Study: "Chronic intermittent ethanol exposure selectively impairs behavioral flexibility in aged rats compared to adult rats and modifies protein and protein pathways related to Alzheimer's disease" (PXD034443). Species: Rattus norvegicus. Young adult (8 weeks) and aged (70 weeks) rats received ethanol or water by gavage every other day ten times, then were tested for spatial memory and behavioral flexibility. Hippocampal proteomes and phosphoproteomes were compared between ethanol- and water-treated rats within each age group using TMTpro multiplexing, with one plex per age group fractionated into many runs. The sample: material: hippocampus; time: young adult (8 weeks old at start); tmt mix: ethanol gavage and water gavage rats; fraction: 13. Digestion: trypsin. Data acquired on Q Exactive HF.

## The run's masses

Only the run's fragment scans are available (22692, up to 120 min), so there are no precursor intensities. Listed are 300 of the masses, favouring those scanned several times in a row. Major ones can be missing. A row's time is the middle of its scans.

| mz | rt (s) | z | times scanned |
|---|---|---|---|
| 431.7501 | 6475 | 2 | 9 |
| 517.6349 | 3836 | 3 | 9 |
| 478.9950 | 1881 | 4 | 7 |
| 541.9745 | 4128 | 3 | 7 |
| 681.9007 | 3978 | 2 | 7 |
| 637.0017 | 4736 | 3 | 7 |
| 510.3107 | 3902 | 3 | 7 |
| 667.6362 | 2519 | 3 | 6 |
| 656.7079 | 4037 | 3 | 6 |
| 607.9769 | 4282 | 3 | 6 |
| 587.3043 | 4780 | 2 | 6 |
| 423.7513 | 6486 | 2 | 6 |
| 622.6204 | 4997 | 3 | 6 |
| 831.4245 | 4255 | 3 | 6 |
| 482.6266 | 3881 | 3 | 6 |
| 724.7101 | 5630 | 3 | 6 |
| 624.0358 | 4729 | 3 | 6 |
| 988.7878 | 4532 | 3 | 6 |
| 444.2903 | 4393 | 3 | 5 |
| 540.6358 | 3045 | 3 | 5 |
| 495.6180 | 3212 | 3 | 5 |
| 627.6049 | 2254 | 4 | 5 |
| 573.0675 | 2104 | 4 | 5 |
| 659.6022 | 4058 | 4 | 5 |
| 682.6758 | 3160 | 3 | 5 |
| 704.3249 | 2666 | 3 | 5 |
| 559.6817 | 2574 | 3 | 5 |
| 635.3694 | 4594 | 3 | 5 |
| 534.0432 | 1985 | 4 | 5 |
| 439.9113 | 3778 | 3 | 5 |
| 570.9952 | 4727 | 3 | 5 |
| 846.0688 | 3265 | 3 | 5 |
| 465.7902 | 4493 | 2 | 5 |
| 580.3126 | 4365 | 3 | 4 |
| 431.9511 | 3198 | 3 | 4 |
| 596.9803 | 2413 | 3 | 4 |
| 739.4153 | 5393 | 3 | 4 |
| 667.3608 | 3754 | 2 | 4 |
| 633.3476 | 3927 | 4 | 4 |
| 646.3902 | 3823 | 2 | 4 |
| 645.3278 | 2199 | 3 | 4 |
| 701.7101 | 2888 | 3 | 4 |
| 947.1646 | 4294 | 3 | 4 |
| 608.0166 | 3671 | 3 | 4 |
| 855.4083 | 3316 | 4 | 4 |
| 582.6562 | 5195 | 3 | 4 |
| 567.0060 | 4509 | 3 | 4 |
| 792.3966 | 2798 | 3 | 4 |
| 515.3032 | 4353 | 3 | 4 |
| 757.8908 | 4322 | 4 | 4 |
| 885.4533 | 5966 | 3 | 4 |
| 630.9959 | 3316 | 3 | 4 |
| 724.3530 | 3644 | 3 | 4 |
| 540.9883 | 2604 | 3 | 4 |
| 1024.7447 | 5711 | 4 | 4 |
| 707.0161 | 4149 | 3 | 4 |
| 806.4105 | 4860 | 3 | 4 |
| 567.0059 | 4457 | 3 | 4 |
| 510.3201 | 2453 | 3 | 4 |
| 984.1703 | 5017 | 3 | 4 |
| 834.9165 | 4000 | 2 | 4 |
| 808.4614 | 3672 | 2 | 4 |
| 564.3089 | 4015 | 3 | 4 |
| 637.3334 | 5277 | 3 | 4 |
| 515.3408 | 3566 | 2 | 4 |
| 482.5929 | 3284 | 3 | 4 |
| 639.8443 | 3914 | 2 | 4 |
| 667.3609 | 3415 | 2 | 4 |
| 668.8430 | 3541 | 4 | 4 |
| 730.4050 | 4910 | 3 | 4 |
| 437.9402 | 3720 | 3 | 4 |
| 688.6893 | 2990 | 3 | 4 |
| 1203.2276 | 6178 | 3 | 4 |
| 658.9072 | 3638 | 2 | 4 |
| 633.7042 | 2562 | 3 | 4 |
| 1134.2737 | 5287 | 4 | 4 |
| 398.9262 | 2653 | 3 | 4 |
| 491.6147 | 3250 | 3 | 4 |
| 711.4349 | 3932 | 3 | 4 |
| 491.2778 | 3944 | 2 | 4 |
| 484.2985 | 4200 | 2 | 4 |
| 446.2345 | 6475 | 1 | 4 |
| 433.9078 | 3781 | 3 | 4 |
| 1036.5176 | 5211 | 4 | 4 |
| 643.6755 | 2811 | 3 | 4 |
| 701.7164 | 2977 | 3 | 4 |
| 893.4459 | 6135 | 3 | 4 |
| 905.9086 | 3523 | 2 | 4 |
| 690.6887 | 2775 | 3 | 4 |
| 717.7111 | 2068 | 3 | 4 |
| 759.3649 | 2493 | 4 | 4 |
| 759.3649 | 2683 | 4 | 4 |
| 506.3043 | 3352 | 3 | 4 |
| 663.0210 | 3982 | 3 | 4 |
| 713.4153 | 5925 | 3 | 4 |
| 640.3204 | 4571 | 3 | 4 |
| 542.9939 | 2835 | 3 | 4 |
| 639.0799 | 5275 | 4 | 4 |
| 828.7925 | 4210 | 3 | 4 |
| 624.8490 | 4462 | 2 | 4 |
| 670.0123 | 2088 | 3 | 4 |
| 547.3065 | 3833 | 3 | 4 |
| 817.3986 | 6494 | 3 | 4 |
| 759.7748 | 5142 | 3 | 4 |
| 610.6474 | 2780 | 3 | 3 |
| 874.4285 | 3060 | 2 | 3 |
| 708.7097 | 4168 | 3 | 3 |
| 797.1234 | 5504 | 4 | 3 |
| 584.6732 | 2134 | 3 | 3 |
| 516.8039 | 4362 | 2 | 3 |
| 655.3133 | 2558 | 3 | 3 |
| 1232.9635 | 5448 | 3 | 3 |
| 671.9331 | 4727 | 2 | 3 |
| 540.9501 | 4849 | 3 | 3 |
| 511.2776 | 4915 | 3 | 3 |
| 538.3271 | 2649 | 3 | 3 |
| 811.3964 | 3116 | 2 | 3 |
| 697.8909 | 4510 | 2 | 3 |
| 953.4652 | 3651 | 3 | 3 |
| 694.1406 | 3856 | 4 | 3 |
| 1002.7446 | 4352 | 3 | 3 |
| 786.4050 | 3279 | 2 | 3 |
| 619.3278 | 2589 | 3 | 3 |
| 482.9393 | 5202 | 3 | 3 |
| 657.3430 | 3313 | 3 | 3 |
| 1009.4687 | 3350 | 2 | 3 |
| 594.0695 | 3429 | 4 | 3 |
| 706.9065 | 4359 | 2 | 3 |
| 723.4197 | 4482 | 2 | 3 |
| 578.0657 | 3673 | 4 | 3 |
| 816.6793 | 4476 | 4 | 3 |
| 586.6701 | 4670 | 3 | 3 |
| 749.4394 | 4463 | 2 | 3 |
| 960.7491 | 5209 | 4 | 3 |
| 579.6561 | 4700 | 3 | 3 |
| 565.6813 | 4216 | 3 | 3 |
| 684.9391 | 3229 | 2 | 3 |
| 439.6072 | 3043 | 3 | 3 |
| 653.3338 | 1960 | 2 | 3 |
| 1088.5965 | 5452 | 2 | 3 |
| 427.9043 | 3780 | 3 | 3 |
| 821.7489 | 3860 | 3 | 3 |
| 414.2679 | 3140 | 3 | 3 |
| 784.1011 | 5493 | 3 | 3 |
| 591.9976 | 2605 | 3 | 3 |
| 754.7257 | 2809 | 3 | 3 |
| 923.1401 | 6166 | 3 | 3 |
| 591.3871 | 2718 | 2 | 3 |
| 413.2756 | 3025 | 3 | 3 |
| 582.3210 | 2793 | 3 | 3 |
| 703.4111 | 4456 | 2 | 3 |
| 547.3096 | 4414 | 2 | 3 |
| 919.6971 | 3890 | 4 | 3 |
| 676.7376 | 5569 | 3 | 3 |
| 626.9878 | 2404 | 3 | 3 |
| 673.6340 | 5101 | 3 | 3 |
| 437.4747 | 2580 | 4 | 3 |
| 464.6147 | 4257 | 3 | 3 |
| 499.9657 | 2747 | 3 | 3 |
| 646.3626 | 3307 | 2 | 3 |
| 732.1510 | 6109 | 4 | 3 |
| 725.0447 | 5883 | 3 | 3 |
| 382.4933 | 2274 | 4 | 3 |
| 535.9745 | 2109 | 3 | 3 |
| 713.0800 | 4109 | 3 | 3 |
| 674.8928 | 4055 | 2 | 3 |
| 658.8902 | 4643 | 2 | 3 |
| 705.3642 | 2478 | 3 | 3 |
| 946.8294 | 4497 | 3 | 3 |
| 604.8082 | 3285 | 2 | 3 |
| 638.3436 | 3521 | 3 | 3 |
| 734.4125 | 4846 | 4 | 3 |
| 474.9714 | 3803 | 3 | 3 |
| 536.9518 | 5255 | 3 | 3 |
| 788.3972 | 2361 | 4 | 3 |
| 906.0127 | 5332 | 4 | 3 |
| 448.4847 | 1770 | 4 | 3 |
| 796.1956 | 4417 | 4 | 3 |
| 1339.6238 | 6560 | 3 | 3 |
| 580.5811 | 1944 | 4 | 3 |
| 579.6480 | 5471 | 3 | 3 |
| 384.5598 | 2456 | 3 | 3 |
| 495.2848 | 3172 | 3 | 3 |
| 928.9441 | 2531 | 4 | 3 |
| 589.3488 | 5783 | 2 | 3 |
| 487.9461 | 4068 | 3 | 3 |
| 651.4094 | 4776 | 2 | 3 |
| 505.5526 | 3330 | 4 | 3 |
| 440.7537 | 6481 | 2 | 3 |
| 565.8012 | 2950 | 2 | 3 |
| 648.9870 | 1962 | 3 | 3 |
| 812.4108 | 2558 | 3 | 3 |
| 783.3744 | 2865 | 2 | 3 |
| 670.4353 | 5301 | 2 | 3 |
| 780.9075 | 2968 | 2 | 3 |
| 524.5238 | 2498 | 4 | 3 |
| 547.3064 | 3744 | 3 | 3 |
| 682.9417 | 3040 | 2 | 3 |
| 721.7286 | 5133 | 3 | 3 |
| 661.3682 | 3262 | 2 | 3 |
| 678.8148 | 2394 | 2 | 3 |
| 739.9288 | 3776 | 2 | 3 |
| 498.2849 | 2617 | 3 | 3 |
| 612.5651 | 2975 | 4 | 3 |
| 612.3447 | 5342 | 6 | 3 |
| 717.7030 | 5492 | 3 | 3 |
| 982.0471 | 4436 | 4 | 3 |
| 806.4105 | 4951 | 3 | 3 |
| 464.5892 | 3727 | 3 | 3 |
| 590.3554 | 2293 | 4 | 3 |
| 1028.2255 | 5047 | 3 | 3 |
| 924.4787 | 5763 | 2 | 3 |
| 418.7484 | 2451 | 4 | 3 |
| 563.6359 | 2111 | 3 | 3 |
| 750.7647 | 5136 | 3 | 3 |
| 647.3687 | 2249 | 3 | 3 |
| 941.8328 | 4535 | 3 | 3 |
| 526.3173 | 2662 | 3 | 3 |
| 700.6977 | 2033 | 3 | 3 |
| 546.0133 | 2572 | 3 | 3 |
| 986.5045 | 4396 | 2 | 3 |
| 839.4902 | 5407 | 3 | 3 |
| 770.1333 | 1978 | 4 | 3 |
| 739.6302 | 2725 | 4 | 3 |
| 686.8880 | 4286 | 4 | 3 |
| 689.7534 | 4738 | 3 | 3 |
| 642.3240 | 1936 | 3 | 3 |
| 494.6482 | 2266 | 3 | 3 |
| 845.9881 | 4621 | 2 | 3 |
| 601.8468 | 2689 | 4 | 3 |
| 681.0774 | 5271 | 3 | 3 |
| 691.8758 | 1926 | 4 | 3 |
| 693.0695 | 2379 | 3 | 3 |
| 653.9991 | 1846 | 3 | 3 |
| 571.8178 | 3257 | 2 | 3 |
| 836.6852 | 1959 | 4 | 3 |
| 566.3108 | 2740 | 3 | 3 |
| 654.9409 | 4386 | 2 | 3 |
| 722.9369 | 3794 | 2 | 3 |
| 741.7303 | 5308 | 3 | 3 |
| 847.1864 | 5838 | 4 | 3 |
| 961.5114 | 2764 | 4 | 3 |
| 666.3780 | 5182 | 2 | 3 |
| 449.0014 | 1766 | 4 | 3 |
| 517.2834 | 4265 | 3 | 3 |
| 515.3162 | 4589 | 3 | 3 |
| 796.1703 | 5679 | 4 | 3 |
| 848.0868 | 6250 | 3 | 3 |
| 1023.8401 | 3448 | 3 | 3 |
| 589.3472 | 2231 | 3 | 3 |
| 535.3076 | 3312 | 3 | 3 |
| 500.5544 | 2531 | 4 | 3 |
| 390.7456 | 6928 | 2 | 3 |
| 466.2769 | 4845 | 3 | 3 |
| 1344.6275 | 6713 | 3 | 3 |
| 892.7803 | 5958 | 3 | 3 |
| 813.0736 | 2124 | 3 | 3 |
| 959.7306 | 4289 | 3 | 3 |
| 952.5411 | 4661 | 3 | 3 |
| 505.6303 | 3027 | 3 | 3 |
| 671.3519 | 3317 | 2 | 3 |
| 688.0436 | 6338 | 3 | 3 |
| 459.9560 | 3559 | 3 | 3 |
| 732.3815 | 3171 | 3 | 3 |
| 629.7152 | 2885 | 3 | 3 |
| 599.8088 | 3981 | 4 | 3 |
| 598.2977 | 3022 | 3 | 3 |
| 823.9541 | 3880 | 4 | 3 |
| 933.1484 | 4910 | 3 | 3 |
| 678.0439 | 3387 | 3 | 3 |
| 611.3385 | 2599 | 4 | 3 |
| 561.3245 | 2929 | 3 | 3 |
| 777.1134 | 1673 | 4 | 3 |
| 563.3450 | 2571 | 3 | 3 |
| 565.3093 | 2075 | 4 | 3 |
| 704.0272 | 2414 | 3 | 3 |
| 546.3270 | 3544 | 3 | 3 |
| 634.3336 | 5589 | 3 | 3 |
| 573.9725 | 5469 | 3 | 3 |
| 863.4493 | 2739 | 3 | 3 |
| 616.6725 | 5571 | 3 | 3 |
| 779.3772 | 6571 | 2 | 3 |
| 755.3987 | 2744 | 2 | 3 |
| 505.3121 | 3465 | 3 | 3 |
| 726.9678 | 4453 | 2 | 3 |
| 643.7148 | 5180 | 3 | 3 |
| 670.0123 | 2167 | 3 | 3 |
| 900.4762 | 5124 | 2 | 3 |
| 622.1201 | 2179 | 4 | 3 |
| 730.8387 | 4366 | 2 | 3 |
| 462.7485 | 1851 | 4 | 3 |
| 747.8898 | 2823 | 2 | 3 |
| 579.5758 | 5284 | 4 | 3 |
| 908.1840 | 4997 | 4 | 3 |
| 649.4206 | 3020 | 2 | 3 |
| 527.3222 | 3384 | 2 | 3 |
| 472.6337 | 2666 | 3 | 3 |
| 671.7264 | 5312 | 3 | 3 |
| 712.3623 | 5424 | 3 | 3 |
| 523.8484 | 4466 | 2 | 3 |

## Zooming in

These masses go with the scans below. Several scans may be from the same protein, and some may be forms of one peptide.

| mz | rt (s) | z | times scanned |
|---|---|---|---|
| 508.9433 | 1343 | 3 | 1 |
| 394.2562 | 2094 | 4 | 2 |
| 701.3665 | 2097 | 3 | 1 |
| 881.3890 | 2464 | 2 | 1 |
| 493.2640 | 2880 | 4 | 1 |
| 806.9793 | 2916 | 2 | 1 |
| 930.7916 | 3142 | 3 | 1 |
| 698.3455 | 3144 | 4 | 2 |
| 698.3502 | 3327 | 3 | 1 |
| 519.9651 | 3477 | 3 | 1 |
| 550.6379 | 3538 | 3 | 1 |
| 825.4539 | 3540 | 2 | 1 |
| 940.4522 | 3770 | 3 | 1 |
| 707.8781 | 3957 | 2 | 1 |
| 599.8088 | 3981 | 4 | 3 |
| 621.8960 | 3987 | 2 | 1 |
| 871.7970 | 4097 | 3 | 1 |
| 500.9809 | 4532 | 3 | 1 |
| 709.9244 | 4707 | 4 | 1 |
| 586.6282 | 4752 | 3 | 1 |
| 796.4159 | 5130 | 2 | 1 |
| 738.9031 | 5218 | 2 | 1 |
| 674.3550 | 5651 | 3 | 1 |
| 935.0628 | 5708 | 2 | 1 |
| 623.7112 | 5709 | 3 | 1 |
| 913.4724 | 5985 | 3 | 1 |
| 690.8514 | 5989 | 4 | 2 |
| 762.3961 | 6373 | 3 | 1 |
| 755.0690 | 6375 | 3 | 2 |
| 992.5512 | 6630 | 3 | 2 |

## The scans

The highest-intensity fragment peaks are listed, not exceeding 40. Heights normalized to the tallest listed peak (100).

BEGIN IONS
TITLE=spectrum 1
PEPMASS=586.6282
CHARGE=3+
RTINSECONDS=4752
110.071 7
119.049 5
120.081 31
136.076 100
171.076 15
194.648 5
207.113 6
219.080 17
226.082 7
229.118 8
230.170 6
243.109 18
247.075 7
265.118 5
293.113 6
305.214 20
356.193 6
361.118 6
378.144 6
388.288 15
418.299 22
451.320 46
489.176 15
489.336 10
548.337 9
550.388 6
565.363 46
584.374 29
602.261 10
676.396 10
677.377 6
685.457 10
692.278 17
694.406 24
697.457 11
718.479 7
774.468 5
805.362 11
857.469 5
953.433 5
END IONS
Leading candidate: DMNQILDAYENK(tmtpro), high, 99%
Identified fragments: 136.076 is imm. Y, 219.080 is a2, 229.118 is LD internal, 243.109 is NQ internal, 247.075 is b2, 265.118 is YE-CO internal, 293.113 is YE internal, 305.214 is whole tag, 356.193 is NQI internal, 361.118 is b3, 451.320 is y1, 489.176 is b4, 548.337 is y2-NH3, 565.363 is y2, 602.261 is b5, 676.396 is y3-H2O, 677.377 is y3-NH3, 694.406 is y3, 857.469 is y4

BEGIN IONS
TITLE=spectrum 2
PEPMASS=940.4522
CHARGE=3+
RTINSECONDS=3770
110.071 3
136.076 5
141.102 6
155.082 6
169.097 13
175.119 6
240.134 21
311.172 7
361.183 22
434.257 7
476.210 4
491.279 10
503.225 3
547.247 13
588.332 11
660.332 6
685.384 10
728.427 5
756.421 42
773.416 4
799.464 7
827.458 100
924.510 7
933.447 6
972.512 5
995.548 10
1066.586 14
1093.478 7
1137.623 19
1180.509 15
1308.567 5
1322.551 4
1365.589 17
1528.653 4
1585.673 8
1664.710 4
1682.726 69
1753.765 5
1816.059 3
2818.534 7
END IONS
Leading candidate: (tmtpro)-EGPPAAPAAAPGYGQSC(cam)C(cam)LIADGER, high, 99%
Identified fragments: 136.076 is imm. Y, 141.102 is PA-CO internal, 155.082 is GP internal, 169.097 is PA internal, 175.119 is y1, 240.134 is PAA internal, 311.172 is AAPA internal, 361.183 is y3, 434.257 is b1, 476.210 is y4, 491.279 is b2, 503.225 is PGYGQ internal, 547.247 is y5, 588.332 is b3, 660.332 is y6, 685.384 is b4, 728.427 is a5, 756.421 is b5, 773.416 is y7, 799.464 is a6, 827.458 is b6, 924.510 is b7, 933.447 is y8, 995.548 is b8, 1066.586 is b9, 1093.478 is y9, 1137.623 is b10, 1180.509 is y10, 1308.567 is y11, 1365.589 is y12, 1528.653 is y13, 1585.673 is y14, 1664.710 is y15-H2O, 1682.726 is y15, 1753.765 is y16

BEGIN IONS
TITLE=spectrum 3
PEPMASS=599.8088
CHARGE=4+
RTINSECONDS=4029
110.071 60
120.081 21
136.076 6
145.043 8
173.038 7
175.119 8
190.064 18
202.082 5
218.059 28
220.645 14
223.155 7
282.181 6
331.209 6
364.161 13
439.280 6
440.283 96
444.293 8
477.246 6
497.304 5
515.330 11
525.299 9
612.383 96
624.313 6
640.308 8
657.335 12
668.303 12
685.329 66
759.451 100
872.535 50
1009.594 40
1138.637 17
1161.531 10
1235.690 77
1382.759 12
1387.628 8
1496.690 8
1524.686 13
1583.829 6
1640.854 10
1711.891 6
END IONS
Leading candidate: (tmtpro)-C(cam)GYAGSNFPEHIFPALVGR, high, 99%
Identified fragments: 110.071 is imm. H, 120.081 is imm. F, 136.076 is imm. Y, 175.119 is y1, 202.082 is SN internal, 282.181 is PAL internal, 331.209 is y3, 364.161 is PEH internal, 444.293 is y4, 477.246 is PEHI internal, 515.330 is y5, 612.383 is y6, 624.313 is PEHIF internal, 657.335 is a3, 685.329 is b3, 759.451 is y7, 872.535 is y8, 1009.594 is y9, 1138.637 is y10, 1161.531 is b8, 1235.690 is y11, 1382.759 is y12, 1387.628 is b10, 1496.690 is a11, 1524.686 is b11, 1583.829 is y14, 1640.854 is y15, 1711.891 is y16

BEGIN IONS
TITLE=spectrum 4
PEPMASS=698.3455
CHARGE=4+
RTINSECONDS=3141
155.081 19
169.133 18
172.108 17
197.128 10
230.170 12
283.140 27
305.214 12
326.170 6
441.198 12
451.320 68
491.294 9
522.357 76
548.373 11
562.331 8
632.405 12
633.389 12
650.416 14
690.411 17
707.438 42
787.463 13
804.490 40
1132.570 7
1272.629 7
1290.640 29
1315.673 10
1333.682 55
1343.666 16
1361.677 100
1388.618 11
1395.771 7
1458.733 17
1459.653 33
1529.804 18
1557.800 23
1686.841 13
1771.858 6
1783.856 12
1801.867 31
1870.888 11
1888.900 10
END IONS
Leading candidate: (tmtpro)-WAS(ph)SREETGAPVEDSPGQAK(tmtpro), low, 55%; (tmtpro)-WASS(ph)REETGAPVEDSPGQAK(tmtpro), low, 40%
Identified fragments for the first candidate: 155.081 is PG internal, 169.133 is PV-CO internal, 197.128 is PV internal, 283.140 is PGQ internal, 305.214 is whole tag, 326.170 is PVE internal, 441.198 is PVED internal, 451.320 is y1, 491.294 is b1, 522.357 is y2, 562.331 is b2, 632.405 is y3-H2O, 633.389 is y3-NH3, 650.416 is y3, 690.411 is y4-NH3, 707.438 is y4, 787.463 is y5-NH3, 804.490 is y5, 1132.570 is b7-H3PO4, 1290.640 is b9-H3PO4, 1361.677 is b10-H3PO4, 1388.618 is b9, 1458.733 is b11-H3PO4, 1459.653 is b10, 1557.800 is b12-H3PO4, 1686.841 is b13-H3PO4, 1801.867 is b14-H3PO4, 1888.900 is b15-H3PO4

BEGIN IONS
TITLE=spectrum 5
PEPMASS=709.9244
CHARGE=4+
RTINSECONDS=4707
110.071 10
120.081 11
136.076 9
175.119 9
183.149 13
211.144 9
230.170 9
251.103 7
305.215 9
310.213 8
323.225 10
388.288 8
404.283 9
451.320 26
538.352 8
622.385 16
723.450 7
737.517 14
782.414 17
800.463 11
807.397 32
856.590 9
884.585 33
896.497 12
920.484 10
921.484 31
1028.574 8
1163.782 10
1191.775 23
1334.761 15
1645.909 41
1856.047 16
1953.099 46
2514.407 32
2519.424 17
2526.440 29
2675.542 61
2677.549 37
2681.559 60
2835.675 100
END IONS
Leading candidate: (tmtpro)-K(tmtpro)FPPLPVDK(tmtpro)LEEEINR, fairly high, 90%
Identified fragments: 120.081 is imm. F, 175.119 is y1, 305.215 is whole tag, 310.213 is LPV internal, 737.517 is b1, 856.590 is a2, 884.585 is b2, 1163.782 is a5, 1191.775 is b5, 1334.761 is y8, 1645.909 is y11, 1856.047 is y13, 1953.099 is y14

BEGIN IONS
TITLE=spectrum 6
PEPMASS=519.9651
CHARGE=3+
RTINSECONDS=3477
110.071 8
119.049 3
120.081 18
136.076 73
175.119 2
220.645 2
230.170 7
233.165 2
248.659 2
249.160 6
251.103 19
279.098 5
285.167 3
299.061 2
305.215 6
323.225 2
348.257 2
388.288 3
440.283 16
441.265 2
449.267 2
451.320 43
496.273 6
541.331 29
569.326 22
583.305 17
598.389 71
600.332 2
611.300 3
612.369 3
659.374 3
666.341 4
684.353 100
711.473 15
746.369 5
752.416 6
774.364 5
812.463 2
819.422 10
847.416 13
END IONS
Leading candidate: (tmtpro)-YTDYIFK(tmtpro), medium, 70%; (tmtpro)-TYDYLFK(tmtpro), very low, 5%
Identified fragments for the first candidate: 120.081 is imm. F, 136.076 is imm. Y, 251.103 is DY-CO internal, 279.098 is DY internal, 305.215 is whole tag, 440.283 is a1, 451.320 is y1, 541.331 is a2, 569.326 is b2, 598.389 is y2, 666.341 is b3-H2O, 684.353 is b3, 711.473 is y3, 819.422 is a4, 847.416 is b4

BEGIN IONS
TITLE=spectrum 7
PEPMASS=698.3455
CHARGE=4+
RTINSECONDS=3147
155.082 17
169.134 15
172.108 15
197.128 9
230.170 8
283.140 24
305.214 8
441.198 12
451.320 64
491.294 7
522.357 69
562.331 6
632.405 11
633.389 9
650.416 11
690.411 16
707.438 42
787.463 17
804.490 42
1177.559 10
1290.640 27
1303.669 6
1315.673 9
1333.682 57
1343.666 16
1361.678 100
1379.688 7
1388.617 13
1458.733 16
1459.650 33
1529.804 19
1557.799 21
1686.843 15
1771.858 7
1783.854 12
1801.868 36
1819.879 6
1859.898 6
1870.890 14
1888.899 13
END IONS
Leading candidate: (tmtpro)-WAS(ph)SREETGAPVEDSPGQAK(tmtpro), low, 50%; (tmtpro)-WASS(ph)REETGAPVEDSPGQAK(tmtpro), very low, 35%; (tmtpro)-WASSREET(ph)GAPVEDSPGQAK(tmtpro), very low, 5%
Identified fragments for the first candidate: 155.082 is PG internal, 169.134 is PV-CO internal, 197.128 is PV internal, 283.140 is PGQ internal, 305.214 is whole tag, 441.198 is PVED internal, 451.320 is y1, 491.294 is b1, 522.357 is y2, 562.331 is b2, 632.405 is y3-H2O, 633.389 is y3-NH3, 650.416 is y3, 690.411 is y4-NH3, 707.438 is y4, 787.463 is y5-NH3, 804.490 is y5, 1290.640 is b9-H3PO4, 1361.678 is b10-H3PO4, 1388.617 is b9, 1458.733 is b11-H3PO4, 1459.650 is b10, 1557.799 is b12-H3PO4, 1686.843 is b13-H3PO4, 1801.868 is b14-H3PO4, 1888.899 is b15-H3PO4

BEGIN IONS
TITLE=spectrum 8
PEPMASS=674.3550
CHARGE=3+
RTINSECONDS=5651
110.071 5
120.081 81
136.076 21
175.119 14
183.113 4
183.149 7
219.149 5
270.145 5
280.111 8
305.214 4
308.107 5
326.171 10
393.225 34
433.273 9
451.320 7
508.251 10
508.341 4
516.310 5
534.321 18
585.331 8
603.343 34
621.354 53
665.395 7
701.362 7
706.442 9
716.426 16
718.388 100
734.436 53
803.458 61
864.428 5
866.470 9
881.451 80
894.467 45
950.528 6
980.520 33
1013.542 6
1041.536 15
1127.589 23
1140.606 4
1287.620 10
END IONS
Leading candidate: (tmtpro)-GATSLC(cam)FVYPLDFAR, high, 99%
Identified fragments: 120.081 is imm. F, 136.076 is imm. Y, 175.119 is y1, 280.111 is C(cam)F-CO internal, 305.214 is whole tag, 308.107 is C(cam)F internal, 326.171 is PLD internal, 393.225 is y3, 433.273 is b2, 508.251 is y4, 516.310 is b3-H2O, 534.321 is b3, 603.343 is b4-H2O, 621.354 is b4, 701.362 is y6-NH3, 706.442 is a5, 716.426 is b5-H2O, 718.388 is y6, 734.436 is b5, 864.428 is y7-NH3, 866.470 is a6, 881.451 is y7, 894.467 is b6, 980.520 is y8, 1013.542 is a7, 1041.536 is b7, 1127.589 is y9, 1140.606 is b8, 1287.620 is y10

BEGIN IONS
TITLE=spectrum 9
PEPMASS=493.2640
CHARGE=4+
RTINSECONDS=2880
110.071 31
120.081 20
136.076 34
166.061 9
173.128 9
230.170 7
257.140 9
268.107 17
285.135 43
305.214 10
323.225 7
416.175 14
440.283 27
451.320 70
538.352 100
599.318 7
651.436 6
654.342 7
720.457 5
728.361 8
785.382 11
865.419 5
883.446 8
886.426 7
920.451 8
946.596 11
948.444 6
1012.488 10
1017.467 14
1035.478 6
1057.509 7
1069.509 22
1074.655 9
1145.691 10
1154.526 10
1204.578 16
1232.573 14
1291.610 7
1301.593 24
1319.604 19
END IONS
Leading candidate: (tmtpro)-FHMYEGYSLSK(tmtpro), high, 99%
Identified fragments: 110.071 is imm. H, 120.081 is imm. F, 136.076 is imm. Y, 305.214 is whole tag, 451.320 is y1, 538.352 is y2, 651.436 is y3, 720.457 is y4-H2O, 883.446 is b4, 1012.488 is b5, 1069.509 is b6, 1204.578 is a7, 1232.573 is b7, 1291.610 is a8, 1301.593 is b8-H2O, 1319.604 is b8

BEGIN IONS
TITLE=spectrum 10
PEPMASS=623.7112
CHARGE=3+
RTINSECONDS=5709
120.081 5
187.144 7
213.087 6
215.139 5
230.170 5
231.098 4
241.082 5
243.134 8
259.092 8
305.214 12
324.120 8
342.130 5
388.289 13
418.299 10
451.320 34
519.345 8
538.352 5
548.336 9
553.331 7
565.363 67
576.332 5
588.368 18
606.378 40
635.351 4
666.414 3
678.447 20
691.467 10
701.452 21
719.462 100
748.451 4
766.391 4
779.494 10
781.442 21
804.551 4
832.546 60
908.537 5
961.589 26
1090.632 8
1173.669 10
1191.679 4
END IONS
Leading candidate: (tmtpro)-LTSLLEETLNK(tmtpro), high, 99%
Identified fragments: 187.144 is TL-CO internal, 213.087 is ET-H2O internal, 215.139 is TL internal, 231.098 is ET internal, 241.082 is EE-H2O internal, 243.134 is LE internal, 259.092 is EE internal, 305.214 is whole tag, 418.299 is b1, 451.320 is y1, 519.345 is b2, 548.336 is y2-NH3, 565.363 is y2, 588.368 is b3-H2O, 606.378 is b3, 678.447 is y3, 691.467 is a4, 701.452 is b4-H2O, 719.462 is b4, 779.494 is y4, 804.551 is a5, 832.546 is b5, 908.537 is y5, 961.589 is b6, 1090.632 is b7, 1173.669 is b8-H2O, 1191.679 is b8

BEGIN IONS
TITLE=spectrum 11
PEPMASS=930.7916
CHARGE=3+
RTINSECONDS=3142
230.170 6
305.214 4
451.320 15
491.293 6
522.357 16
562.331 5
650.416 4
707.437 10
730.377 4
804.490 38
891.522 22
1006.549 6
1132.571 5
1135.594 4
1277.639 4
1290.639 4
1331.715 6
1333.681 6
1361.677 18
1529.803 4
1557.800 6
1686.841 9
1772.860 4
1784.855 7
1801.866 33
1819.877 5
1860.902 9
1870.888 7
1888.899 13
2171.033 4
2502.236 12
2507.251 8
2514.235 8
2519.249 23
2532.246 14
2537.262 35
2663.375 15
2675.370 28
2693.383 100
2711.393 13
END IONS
Leading candidate: (tmtpro)-WAS(ph)SREETGAPVEDSPGQAK(tmtpro), low, 50%; (tmtpro)-WASS(ph)REETGAPVEDSPGQAK(tmtpro), low, 45%
Identified fragments for the first candidate: 305.214 is whole tag, 451.320 is y1, 491.293 is b1, 522.357 is y2, 562.331 is b2, 650.416 is y3, 707.437 is y4, 804.490 is y5, 891.522 is y6, 1006.549 is y7, 1132.571 is b7-H3PO4, 1135.594 is y8, 1290.639 is b9-H3PO4, 1331.715 is y10, 1361.677 is b10-H3PO4, 1557.800 is b12-H3PO4, 1686.841 is b13-H3PO4, 1801.866 is b14-H3PO4, 1888.899 is b15-H3PO4, 2171.033 is b18-H3PO4

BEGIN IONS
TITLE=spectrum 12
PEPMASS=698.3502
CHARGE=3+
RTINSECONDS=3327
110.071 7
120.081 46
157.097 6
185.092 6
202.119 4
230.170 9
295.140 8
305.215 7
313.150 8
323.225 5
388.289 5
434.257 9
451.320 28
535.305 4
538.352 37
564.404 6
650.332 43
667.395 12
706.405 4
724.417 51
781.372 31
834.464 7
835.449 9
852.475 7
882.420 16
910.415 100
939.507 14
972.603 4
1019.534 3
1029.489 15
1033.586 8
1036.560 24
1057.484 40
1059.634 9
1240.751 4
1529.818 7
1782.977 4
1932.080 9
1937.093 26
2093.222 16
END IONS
Leading candidate: (tmtpro)-ETDMEFPSQGESK(tmtpro), high, 99%
Identified fragments: 120.081 is imm. F, 157.097 is PS-CO internal, 185.092 is PS internal, 295.140 is PSQ-H2O internal, 305.215 is whole tag, 313.150 is PSQ internal, 434.257 is b1, 451.320 is y1, 535.305 is b2, 538.352 is y2, 650.332 is b3, 667.395 is y3, 706.405 is y4-H2O, 724.417 is y4, 781.372 is b4, 834.464 is y5-H2O, 835.449 is y5-NH3, 852.475 is y5, 882.420 is a5, 910.415 is b5, 939.507 is y6, 1019.534 is y7-NH3, 1029.489 is a6, 1036.560 is y7, 1057.484 is b6

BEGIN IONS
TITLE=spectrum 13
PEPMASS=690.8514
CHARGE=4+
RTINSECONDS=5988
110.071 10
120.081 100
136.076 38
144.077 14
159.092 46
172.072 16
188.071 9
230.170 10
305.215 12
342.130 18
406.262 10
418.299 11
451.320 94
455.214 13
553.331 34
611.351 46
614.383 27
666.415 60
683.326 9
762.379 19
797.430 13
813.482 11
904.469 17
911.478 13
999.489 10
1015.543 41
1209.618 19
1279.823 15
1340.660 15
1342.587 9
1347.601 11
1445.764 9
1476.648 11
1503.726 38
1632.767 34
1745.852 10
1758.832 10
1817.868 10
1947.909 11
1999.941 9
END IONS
Leading candidate: no reliable match

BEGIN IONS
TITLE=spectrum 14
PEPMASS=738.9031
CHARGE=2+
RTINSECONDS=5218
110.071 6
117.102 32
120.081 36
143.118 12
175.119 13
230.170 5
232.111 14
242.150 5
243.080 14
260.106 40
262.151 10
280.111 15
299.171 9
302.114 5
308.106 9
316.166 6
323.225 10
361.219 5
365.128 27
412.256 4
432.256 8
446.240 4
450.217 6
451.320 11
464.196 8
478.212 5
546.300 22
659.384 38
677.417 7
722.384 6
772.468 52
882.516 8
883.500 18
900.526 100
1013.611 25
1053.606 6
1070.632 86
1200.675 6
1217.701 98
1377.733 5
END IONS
Leading candidate: unassigned

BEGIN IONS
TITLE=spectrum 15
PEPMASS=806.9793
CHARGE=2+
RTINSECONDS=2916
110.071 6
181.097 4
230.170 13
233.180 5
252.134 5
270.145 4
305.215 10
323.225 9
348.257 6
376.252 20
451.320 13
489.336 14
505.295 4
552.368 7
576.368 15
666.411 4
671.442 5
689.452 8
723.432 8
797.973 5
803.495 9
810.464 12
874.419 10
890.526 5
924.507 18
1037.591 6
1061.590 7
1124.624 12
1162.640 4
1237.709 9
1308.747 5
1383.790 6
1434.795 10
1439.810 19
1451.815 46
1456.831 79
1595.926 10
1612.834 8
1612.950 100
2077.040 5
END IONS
Leading candidate: (tmtpro)-ALSINSGNTK(tmtpro), high, 99%
Identified fragments: 305.215 is whole tag, 348.257 is a1, 376.252 is b1, 451.320 is y1, 489.336 is b2, 552.368 is y2, 576.368 is b3, 666.411 is y3, 671.442 is b4-H2O, 689.452 is b4, 723.432 is y4, 797.973 is precursor-H2O(2+), 803.495 is b5, 810.464 is y5, 890.526 is b6, 924.507 is y6, 1037.591 is y7, 1061.590 is b8, 1124.624 is y8, 1162.640 is b9, 1237.709 is y9, 1612.950 is precursor

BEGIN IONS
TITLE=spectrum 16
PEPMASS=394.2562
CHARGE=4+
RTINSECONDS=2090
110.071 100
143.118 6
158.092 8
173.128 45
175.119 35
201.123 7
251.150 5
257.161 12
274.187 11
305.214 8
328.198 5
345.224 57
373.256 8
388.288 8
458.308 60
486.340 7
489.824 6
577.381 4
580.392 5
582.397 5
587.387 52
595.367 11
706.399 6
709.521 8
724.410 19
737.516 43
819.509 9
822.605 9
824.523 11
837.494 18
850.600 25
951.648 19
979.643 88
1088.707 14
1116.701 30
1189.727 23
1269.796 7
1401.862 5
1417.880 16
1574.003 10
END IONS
Leading candidate: (tmtpro)-K(tmtpro)IEHLAVR, high, 99%
Identified fragments: 110.071 is imm. H, 158.092 is y1-NH3, 175.119 is y1, 251.150 is HL internal, 257.161 is y2-NH3, 274.187 is y2, 305.214 is whole tag, 328.198 is y3-NH3, 345.224 is y3, 458.308 is y4, 595.367 is y5, 706.399 is y6-H2O, 709.521 is a1, 724.410 is y6, 737.516 is b1, 822.605 is a2, 837.494 is y7, 850.600 is b2, 951.648 is a3, 979.643 is b3, 1088.707 is a4, 1116.701 is b4, 1574.003 is precursor

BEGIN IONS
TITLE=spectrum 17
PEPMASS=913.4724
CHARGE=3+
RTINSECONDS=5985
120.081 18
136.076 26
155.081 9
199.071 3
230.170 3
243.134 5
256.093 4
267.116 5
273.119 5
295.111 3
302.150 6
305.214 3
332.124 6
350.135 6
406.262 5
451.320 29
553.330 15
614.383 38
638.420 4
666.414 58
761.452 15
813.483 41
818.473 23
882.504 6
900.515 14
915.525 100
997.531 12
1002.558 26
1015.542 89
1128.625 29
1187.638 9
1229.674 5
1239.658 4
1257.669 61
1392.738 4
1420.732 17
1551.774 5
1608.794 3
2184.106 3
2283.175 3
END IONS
Leading candidate: (tmtpro)-TFIFSDLEYMGQSPGFYK(tmtpro), high, 99%
Identified fragments: 120.081 is imm. F, 136.076 is imm. Y, 155.081 is PG internal, 243.134 is LE internal, 267.116 is YM-CO internal, 273.119 is GQS internal, 295.111 is YM internal, 302.150 is PGF internal, 305.214 is whole tag, 332.124 is FSD-H2O internal, 350.135 is FSD internal, 406.262 is b1, 451.320 is y1, 553.330 is b2, 614.383 is y2, 638.420 is a3, 666.414 is b3, 761.452 is y3, 813.483 is b4, 818.473 is y4, 882.504 is b5-H2O, 900.515 is b5, 915.525 is y5, 997.531 is b6-H2O, 1002.558 is y6, 1015.542 is b6, 1128.625 is b7, 1187.638 is y8, 1229.674 is a8, 1239.658 is b8-H2O, 1257.669 is b8, 1392.738 is a9, 1420.732 is b9, 1551.774 is b10, 1608.794 is b11

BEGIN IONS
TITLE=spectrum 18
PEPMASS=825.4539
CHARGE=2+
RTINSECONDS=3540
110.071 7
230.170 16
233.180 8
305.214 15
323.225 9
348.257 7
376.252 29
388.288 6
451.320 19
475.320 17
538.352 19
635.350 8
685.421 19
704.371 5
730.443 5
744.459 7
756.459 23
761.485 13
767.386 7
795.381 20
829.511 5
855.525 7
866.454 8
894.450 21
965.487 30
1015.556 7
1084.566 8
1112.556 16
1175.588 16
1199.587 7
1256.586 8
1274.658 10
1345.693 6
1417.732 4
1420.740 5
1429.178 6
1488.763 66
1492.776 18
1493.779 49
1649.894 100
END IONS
Leading candidate: (tmtpro)-AVC(cam)C(cam)VAFSK(tmtpro), high, 99%
Identified fragments: 305.214 is whole tag, 348.257 is a1, 376.252 is b1, 451.320 is y1, 475.320 is b2, 538.352 is y2, 635.350 is b3, 685.421 is y3, 756.459 is y4, 767.386 is a4, 795.381 is b4, 855.525 is y5, 866.454 is a5, 894.450 is b5, 965.487 is b6, 1015.556 is y6, 1084.566 is a7, 1112.556 is b7, 1175.588 is y7, 1199.587 is b8, 1274.658 is y8, 1649.894 is precursor

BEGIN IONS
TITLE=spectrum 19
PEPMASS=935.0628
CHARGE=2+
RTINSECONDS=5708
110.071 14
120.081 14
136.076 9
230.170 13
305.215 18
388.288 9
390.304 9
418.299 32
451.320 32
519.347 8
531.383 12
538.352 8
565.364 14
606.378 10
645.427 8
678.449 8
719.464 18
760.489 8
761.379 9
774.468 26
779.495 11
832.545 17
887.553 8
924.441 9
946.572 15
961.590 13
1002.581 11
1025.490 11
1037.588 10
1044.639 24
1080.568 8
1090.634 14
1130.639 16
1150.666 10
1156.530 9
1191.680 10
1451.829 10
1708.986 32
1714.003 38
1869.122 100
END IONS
The same neutral mass as scan 10, at another charge and at about the same time. The peaks in common include that scan's b5, b6, b7, b8, y1, y2, y3 and y4.
Leading candidate: (tmtpro)-LTSLLEETLNK(tmtpro), high, 99%
Identified fragments: 305.215 is whole tag, 390.304 is a1, 418.299 is b1, 451.320 is y1, 519.347 is b2, 565.364 is y2, 606.378 is b3, 678.449 is y3, 719.464 is b4, 779.495 is y4, 832.545 is b5, 961.590 is b6, 1037.588 is y6, 1090.634 is b7, 1150.666 is y7, 1191.680 is b8, 1451.829 is y10, 1869.122 is precursor

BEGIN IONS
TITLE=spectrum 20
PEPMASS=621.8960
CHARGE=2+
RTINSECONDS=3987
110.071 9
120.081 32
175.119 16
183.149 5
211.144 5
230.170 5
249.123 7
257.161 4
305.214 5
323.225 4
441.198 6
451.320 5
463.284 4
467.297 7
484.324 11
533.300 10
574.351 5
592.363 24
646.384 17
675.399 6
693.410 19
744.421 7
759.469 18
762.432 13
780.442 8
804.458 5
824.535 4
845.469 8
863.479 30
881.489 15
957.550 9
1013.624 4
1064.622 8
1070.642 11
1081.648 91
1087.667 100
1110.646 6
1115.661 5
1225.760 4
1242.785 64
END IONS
Leading candidate: (tmtpro)-NNLIPIVR, fairly high, 90%
Identified fragments: 175.119 is y1, 257.161 is y2-NH3, 305.214 is whole tag, 467.297 is y4-NH3, 484.324 is y4, 533.300 is b2, 646.384 is b3, 759.469 is b4, 824.535 is y7, 1242.785 is precursor

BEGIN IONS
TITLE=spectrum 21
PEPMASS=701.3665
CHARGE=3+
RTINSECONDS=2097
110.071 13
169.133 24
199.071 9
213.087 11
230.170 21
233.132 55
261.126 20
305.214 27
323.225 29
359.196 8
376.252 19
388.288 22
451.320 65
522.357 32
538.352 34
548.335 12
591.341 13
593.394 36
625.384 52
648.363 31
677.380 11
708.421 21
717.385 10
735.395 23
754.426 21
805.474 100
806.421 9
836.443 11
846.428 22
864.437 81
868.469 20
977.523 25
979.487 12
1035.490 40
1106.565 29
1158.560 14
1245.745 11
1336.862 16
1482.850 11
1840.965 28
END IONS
Leading candidate: (tmtpro)-ASQGSELEQNESSK(tmtpro), high, 99%
Identified fragments: 305.214 is whole tag, 376.252 is b1, 451.320 is y1, 538.352 is y2, 591.341 is b3, 625.384 is y3, 648.363 is b4, 717.385 is b5-H2O, 735.395 is b5, 754.426 is y4, 836.443 is a6, 846.428 is b6-H2O, 864.437 is b6, 868.469 is y5, 977.523 is b7, 1106.565 is b8

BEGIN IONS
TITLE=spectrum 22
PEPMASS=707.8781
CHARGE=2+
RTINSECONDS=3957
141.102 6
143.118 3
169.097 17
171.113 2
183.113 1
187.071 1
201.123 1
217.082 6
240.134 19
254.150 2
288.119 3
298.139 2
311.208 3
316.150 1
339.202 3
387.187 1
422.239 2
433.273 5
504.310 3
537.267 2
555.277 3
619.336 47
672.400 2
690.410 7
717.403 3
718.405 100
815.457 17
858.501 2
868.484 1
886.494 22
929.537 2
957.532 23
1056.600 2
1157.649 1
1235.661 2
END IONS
Leading candidate: not identified

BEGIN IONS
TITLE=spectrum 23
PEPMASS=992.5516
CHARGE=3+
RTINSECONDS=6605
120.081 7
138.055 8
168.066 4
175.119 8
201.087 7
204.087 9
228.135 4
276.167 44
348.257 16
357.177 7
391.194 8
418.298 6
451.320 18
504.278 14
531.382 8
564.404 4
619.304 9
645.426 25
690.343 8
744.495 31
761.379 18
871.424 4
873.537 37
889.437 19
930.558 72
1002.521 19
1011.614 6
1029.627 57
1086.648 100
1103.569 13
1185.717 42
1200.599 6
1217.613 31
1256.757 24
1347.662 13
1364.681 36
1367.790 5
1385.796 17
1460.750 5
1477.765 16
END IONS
Leading candidate: (tmtpro)-LINVEGVGVAELLFNTIQAADIDTR, high, 99%
Identified fragments: 120.081 is imm. F, 175.119 is y1, 201.087 is AE internal, 228.135 is IN internal, 276.167 is y2, 357.177 is GVAE internal, 391.194 is y3, 418.298 is b1, 504.278 is y4, 531.382 is b2, 619.304 is y5, 645.426 is b3, 690.343 is y6, 744.495 is b4, 761.379 is y7, 871.424 is y8-H2O, 873.537 is b5, 889.437 is y8, 930.558 is b6, 1002.521 is y9, 1011.614 is b7-H2O, 1029.627 is b7, 1086.648 is b8, 1103.569 is y10, 1185.717 is b9, 1217.613 is y11, 1256.757 is b10, 1347.662 is y12-NH3, 1364.681 is y12, 1367.790 is b11-H2O, 1385.796 is b11, 1460.750 is y13-NH3, 1477.765 is y13

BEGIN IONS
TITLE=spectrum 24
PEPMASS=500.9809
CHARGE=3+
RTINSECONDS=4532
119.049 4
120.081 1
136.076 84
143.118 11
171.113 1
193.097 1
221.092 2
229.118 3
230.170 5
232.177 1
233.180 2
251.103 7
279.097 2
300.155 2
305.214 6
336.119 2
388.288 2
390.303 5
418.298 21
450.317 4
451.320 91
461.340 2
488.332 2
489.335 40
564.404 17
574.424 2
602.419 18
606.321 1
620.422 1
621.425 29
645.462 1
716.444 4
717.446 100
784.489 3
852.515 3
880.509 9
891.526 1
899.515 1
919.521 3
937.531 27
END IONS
Leading candidate: (tmtpro)-LALDYGIK(tmtpro), low, 50%; (tmtpro)-LAIDYGIK(tmtpro), low, 50%
Identified fragments for the first candidate: 136.076 is imm. Y, 143.118 is GI-CO internal, 171.113 is GI internal, 193.097 is YG-CO internal, 221.092 is YG internal, 229.118 is LD internal, 251.103 is DY-CO internal, 279.097 is DY internal, 300.155 is ALD internal, 305.214 is whole tag, 336.119 is DYG internal, 390.303 is a1, 418.298 is b1, 451.320 is y1, 461.340 is a2, 489.335 is b2, 564.404 is y2, 574.424 is a3, 602.419 is b3, 621.425 is y3, 717.446 is b4, 784.489 is y4, 852.515 is a5, 880.509 is b5, 899.515 is y5, 919.521 is b6-H2O, 937.531 is b6

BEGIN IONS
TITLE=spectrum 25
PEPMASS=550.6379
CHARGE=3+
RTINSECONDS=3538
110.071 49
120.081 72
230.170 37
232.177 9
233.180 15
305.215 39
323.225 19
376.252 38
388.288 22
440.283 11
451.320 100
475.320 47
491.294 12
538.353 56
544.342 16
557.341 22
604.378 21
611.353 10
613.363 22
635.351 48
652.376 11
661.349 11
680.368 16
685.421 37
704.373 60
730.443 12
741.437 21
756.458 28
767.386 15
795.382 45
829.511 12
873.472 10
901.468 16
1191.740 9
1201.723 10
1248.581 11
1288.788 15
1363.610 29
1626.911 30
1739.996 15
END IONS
The same neutral mass as scan 18, in a different charge state and at about the same time. The peaks in common include scan 18's b1, b2, b3, b4, y1, y2, y3 and y4.
Leading candidate: (tmtpro)-AVC(cam)C(cam)VAFSK(tmtpro), high, 99%
Identified fragments: 120.081 is imm. F, 305.215 is whole tag, 376.252 is b1, 451.320 is y1, 475.320 is b2, 538.353 is y2, 635.351 is b3, 685.421 is y3, 756.458 is y4, 767.386 is a4, 795.382 is b4

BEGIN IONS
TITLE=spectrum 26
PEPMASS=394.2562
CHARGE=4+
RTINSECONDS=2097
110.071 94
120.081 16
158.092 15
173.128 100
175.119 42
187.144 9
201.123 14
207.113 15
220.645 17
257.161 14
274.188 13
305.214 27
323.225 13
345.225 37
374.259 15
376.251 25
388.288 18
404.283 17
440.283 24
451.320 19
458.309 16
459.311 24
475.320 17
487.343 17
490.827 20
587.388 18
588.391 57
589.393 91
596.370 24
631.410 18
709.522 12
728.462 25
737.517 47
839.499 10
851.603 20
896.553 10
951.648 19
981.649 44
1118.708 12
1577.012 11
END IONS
Same precursor as scan 16 and at about the same time. The peaks in common include scan 16's b1, y1, y2, y3 and y4.
Leading candidate: (tmtpro)-K(tmtpro)IEHLAVR, high, 99%
Identified fragments: 110.071 is imm. H, 158.092 is y1-NH3, 175.119 is y1, 257.161 is y2-NH3, 274.188 is y2, 305.214 is whole tag, 345.225 is y3, 458.309 is y4, 709.522 is a1, 737.517 is b1, 951.648 is a3

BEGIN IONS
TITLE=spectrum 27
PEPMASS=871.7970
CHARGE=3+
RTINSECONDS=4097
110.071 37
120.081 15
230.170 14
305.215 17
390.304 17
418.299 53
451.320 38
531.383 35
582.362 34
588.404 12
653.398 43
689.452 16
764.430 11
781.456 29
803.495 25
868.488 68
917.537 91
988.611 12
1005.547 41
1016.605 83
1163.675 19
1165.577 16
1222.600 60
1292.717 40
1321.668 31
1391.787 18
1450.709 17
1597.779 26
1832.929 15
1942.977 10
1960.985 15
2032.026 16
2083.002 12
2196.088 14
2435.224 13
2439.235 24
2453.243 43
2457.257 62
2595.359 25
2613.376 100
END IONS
Leading candidate: (tmtpro)-IIGTNNVFEVGC(cam)HSQAMK(tmtpro), high, 99%
Identified fragments: 110.071 is imm. H, 120.081 is imm. F, 305.215 is whole tag, 390.304 is a1, 418.299 is b1, 451.320 is y1, 531.383 is b2, 582.362 is y2, 588.404 is b3, 653.398 is y3, 689.452 is b4, 764.430 is y4-NH3, 781.456 is y4, 803.495 is b5, 868.488 is y5, 917.537 is b6, 988.611 is a7, 1005.547 is y6, 1016.605 is b7, 1163.675 is b8, 1165.577 is y7, 1222.600 is y8, 1292.717 is b9, 1321.668 is y9, 1391.787 is b10, 1450.709 is y10, 1597.779 is y11, 1832.929 is b14, 1942.977 is b15-H2O, 1960.985 is b15, 2032.026 is b16, 2083.002 is y16, 2196.088 is y17, 2613.376 is precursor

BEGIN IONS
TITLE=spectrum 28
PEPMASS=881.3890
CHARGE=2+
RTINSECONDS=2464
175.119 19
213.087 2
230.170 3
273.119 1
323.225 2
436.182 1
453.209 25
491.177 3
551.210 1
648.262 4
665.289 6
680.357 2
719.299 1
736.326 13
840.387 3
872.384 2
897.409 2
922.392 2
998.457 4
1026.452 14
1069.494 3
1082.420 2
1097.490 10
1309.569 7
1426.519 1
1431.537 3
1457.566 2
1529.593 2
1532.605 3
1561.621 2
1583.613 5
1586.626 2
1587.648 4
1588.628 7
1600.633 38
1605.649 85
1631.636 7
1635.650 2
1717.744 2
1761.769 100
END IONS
Leading candidate: (tmtpro)-Q(-nh3)YTC(cam)GEAPDYDR, medium, 70%
Identified fragments: 175.119 is y1, 273.119 is y2-NH3, 436.182 is y3-NH3, 453.209 is y3, 491.177 is PDYD internal, 551.210 is y4-NH3, 648.262 is y5-NH3, 665.289 is y5, 680.357 is b3, 719.299 is y6-NH3, 736.326 is y6, 840.387 is b4, 872.384 is precursor-H2O(2+), 897.409 is b5, 922.392 is y8, 998.457 is a6, 1026.452 is b6, 1069.494 is a7, 1082.420 is y9, 1097.490 is b7, 1309.569 is b9, 1587.648 is b11, 1761.769 is precursor

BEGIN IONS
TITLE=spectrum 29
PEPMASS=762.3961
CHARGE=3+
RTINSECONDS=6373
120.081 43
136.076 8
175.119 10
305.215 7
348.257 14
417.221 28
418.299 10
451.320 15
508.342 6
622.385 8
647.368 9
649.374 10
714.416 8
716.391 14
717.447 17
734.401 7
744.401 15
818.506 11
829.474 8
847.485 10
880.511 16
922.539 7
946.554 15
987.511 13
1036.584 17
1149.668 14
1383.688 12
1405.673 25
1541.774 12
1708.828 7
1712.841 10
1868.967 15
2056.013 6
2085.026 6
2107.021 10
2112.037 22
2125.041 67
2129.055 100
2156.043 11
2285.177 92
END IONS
Leading candidate: (tmtpro)-LTFVDFLTYDVLDQNR with a sodium ion in place of a proton (+21.982 Da) (unlocalised), very low, 35%
Identified fragments: 120.081 is imm. F, 136.076 is imm. Y, 175.119 is y1, 305.215 is whole tag, 417.221 is y3, 418.299 is b1, 744.401 is y6, 1383.688 is y11, 1541.774 is b10, 1868.967 is b13, 2285.177 is precursor

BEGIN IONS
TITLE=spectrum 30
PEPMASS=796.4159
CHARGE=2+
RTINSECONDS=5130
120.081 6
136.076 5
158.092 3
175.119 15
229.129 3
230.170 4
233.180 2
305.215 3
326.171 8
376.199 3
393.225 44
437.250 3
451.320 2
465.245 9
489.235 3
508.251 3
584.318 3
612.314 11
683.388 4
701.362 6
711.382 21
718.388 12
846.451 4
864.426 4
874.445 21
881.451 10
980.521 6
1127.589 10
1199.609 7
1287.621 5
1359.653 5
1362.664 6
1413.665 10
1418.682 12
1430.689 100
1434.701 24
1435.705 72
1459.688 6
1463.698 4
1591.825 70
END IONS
Compared with scan 8, the neutral mass is about 429.23 Da lighter. Shared peaks include scan 8's y1, y3, y4, y6, y7, y8 and y9. Moved by the same mass: that scan's b6 to 465.245 (b1 here), b7 to 612.314 (b2 here), b8 to 711.382 (b3 here).
Leading candidate: (tmtpro)-C(cam)FVYPLDFAR, high, 99%
Identified fragments: 120.081 is imm. F, 136.076 is imm. Y, 158.092 is y1-NH3, 175.119 is y1, 229.129 is y2-NH3, 305.215 is whole tag, 326.171 is PLD internal, 376.199 is y3-NH3, 393.225 is y3, 437.250 is a1, 465.245 is b1, 489.235 is YPLD internal, 508.251 is y4, 584.318 is a2, 612.314 is b2, 683.388 is a3, 701.362 is y6-NH3, 711.382 is b3, 718.388 is y6, 846.451 is a4, 864.426 is y7-NH3, 874.445 is b4, 881.451 is y7, 980.521 is y8, 1127.589 is y9, 1199.609 is b7, 1591.825 is precursor

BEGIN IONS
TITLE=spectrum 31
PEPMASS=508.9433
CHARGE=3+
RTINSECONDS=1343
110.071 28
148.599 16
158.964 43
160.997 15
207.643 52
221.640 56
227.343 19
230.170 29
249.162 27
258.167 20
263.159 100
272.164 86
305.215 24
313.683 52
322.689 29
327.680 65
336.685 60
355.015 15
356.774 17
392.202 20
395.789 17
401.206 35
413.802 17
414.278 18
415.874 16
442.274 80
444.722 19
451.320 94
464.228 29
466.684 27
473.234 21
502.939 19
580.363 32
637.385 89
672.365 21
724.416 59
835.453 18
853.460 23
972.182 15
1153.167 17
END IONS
Leading candidate: (tmtpro)-HTEESGEK(tmtpro), high, 99%
Identified fragments: 110.071 is imm. H, 221.640 is b1(2+), 263.159 is b2-H2O(2+), 272.164 is b2(2+), 305.215 is whole tag, 327.680 is b3-H2O(2+), 336.685 is b3(2+), 392.202 is b4-H2O(2+), 401.206 is b4(2+), 414.278 is a1, 442.274 is b1, 444.722 is b5(2+), 451.320 is y1, 464.228 is b6-H2O(2+), 473.234 is b6(2+), 502.939 is precursor-H2O(3+), 580.363 is y2, 637.385 is y3, 672.365 is b3, 724.416 is y4, 835.453 is y5-H2O, 853.460 is y5

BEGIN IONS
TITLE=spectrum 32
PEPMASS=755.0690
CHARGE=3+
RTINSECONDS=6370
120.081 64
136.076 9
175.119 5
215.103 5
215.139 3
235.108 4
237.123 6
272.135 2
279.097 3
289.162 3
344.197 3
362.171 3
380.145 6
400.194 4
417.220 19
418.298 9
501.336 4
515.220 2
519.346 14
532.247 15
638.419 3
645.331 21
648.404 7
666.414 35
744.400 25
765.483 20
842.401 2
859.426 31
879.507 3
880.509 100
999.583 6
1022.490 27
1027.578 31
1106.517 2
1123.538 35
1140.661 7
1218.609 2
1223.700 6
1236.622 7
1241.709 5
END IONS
Leading candidate: (tmtpro)-LTFVDFLTYDVLDQNR, high, 99%
Identified fragments: 120.081 is imm. F, 136.076 is imm. Y, 175.119 is y1, 215.103 is VD internal, 215.139 is LT internal, 272.135 is y2-NH3, 279.097 is YD internal, 289.162 is y2, 362.171 is FVD internal, 380.145 is TYD internal, 400.194 is y3-NH3, 417.220 is y3, 418.298 is b1, 501.336 is b2-H2O, 515.220 is y4-NH3, 519.346 is b2, 532.247 is y4, 638.419 is a3, 645.331 is y5, 648.404 is b3-H2O, 666.414 is b3, 744.400 is y6, 765.483 is b4, 842.401 is y7-NH3, 859.426 is y7, 880.509 is b5, 999.583 is a6, 1022.490 is y8, 1027.578 is b6, 1106.517 is y9-NH3, 1123.538 is y9, 1140.661 is b7, 1218.609 is y10-H2O, 1223.700 is b8-H2O, 1236.622 is y10, 1241.709 is b8

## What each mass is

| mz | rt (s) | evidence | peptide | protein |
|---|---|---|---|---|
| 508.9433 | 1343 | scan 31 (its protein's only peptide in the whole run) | (tmtpro)-HTEESGEK(tmtpro) | Chgb (rests on one peptide) |
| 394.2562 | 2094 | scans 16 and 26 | (tmtpro)-K(tmtpro)IEHLAVR | Ranbp2 |
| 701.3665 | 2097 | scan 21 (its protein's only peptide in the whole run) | (tmtpro)-ASQGSELEQNESSK(tmtpro) | Secisbp2 (rests on one peptide) |
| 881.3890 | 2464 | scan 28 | (tmtpro)-Q(-nh3)YTC(cam)GEAPDYDR (uncertain) | Gstm5, if the peptide is right |
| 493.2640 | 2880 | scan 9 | (tmtpro)-FHMYEGYSLSK(tmtpro) | Pnp |
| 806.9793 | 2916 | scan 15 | (tmtpro)-ALSINSGNTK(tmtpro) | Slc4a8 |
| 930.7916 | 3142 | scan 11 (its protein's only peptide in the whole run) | (tmtpro)-WAS(ph)SREETGAPVEDSPGQAK(tmtpro) (site uncertain) | Chgb (rests on one peptide) |
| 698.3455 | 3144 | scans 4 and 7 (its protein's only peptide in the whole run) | (tmtpro)-WAS(ph)SREETGAPVEDSPGQAK(tmtpro) (site uncertain) | Chgb (rests on one peptide) |
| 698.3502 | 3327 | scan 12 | (tmtpro)-ETDMEFPSQGESK(tmtpro) | Ranbp2 |
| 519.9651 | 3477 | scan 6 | (tmtpro)-YTDYIFK(tmtpro) (uncertain) | - |
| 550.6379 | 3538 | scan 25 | (tmtpro)-AVC(cam)C(cam)VAFSK(tmtpro) | Eml2 |
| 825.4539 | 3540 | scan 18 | (tmtpro)-AVC(cam)C(cam)VAFSK(tmtpro) | Eml2 |
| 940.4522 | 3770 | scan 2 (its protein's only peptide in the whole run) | (tmtpro)-EGPPAAPAAAPGYGQSC(cam)C(cam)LIADGER | Sap30l (rests on one peptide) |
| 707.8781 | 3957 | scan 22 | unassigned | - |
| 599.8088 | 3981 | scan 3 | (tmtpro)-C(cam)GYAGSNFPEHIFPALVGR | Actr2 |
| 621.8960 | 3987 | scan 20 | (tmtpro)-NNLIPIVR | Slc4a8 |
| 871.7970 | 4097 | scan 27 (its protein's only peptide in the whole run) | (tmtpro)-IIGTNNVFEVGC(cam)HSQAMK(tmtpro) | Dctn6 (rests on one peptide) |
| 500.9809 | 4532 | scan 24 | (tmtpro)-LALDYGIK(tmtpro) (I or L uncertain) | Rab8a (or a close relative) |
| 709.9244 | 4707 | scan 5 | (tmtpro)-K(tmtpro)FPPLPVDK(tmtpro)LEEEINR | Ptpra |
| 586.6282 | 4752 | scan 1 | DMNQILDAYENK(tmtpro) | Wars1 |
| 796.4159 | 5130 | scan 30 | (tmtpro)-C(cam)FVYPLDFAR | Slc25a5 (or a close relative) |
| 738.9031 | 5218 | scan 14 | unassigned | - |
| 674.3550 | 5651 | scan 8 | (tmtpro)-GATSLC(cam)FVYPLDFAR | Slc25a5 (or a close relative) |
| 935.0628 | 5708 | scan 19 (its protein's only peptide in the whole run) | (tmtpro)-LTSLLEETLNK(tmtpro) | Nrbp1 (rests on one peptide) |
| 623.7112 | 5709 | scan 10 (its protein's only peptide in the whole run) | (tmtpro)-LTSLLEETLNK(tmtpro) | Nrbp1 (rests on one peptide) |
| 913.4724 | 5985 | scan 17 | (tmtpro)-TFIFSDLEYMGQSPGFYK(tmtpro) | Wars1 |
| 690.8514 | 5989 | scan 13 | unassigned | - |
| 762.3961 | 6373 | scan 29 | (tmtpro)-LTFVDFLTYDVLDQNR plus a sodium ion in place of a proton (+21.982 Da), site not determined (only a guess) | Gstm5, if the peptide is right |
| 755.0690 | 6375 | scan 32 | (tmtpro)-LTFVDFLTYDVLDQNR | Gstm5 |
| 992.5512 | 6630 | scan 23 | (tmtpro)-LINVEGVGVAELLFNTIQAADIDTR | Actr2 |

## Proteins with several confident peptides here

- Scans 1 and 17: 2 peptides of Tryptophan--tRNA ligase, cytoplasmic (Wars1, Q6P7B0). These scans cover residues 146-157 and 236-253 of its 481 residues.
- Scans 3 and 23: 2 peptides of Actin-related protein 2 (Actr2, Q5M7U6). These scans cover residues 20-38 and 270-294 of its 394 residues.
- Scans 4, 7, 11 and 31: 2 peptides of Secretogranin-1 (Chgb, O35314). These scans cover residues 97-116 and 186-193 of its 675 residues.
- Scans 8 and 30: 2 peptides of ADP/ATP translocase 2 (Slc25a5, Q09073). These scans cover residues 124-138 of its 298 residues. Each could also come from a close relative.
- Scans 12, 16 and 26: 2 peptides of E3 SUMO-protein ligase RanBP2 (Ranbp2, A0A8I5YC36). These scans cover residues 2290-2297 and 2719-2731 of its 3114 residues.
- Scans 15 and 20: 2 peptides of Electroneutral sodium bicarbonate exchanger 1 (Slc4a8, Q6RVG2). These scans cover residues 229-236 and 1077-1086 of its 1092 residues.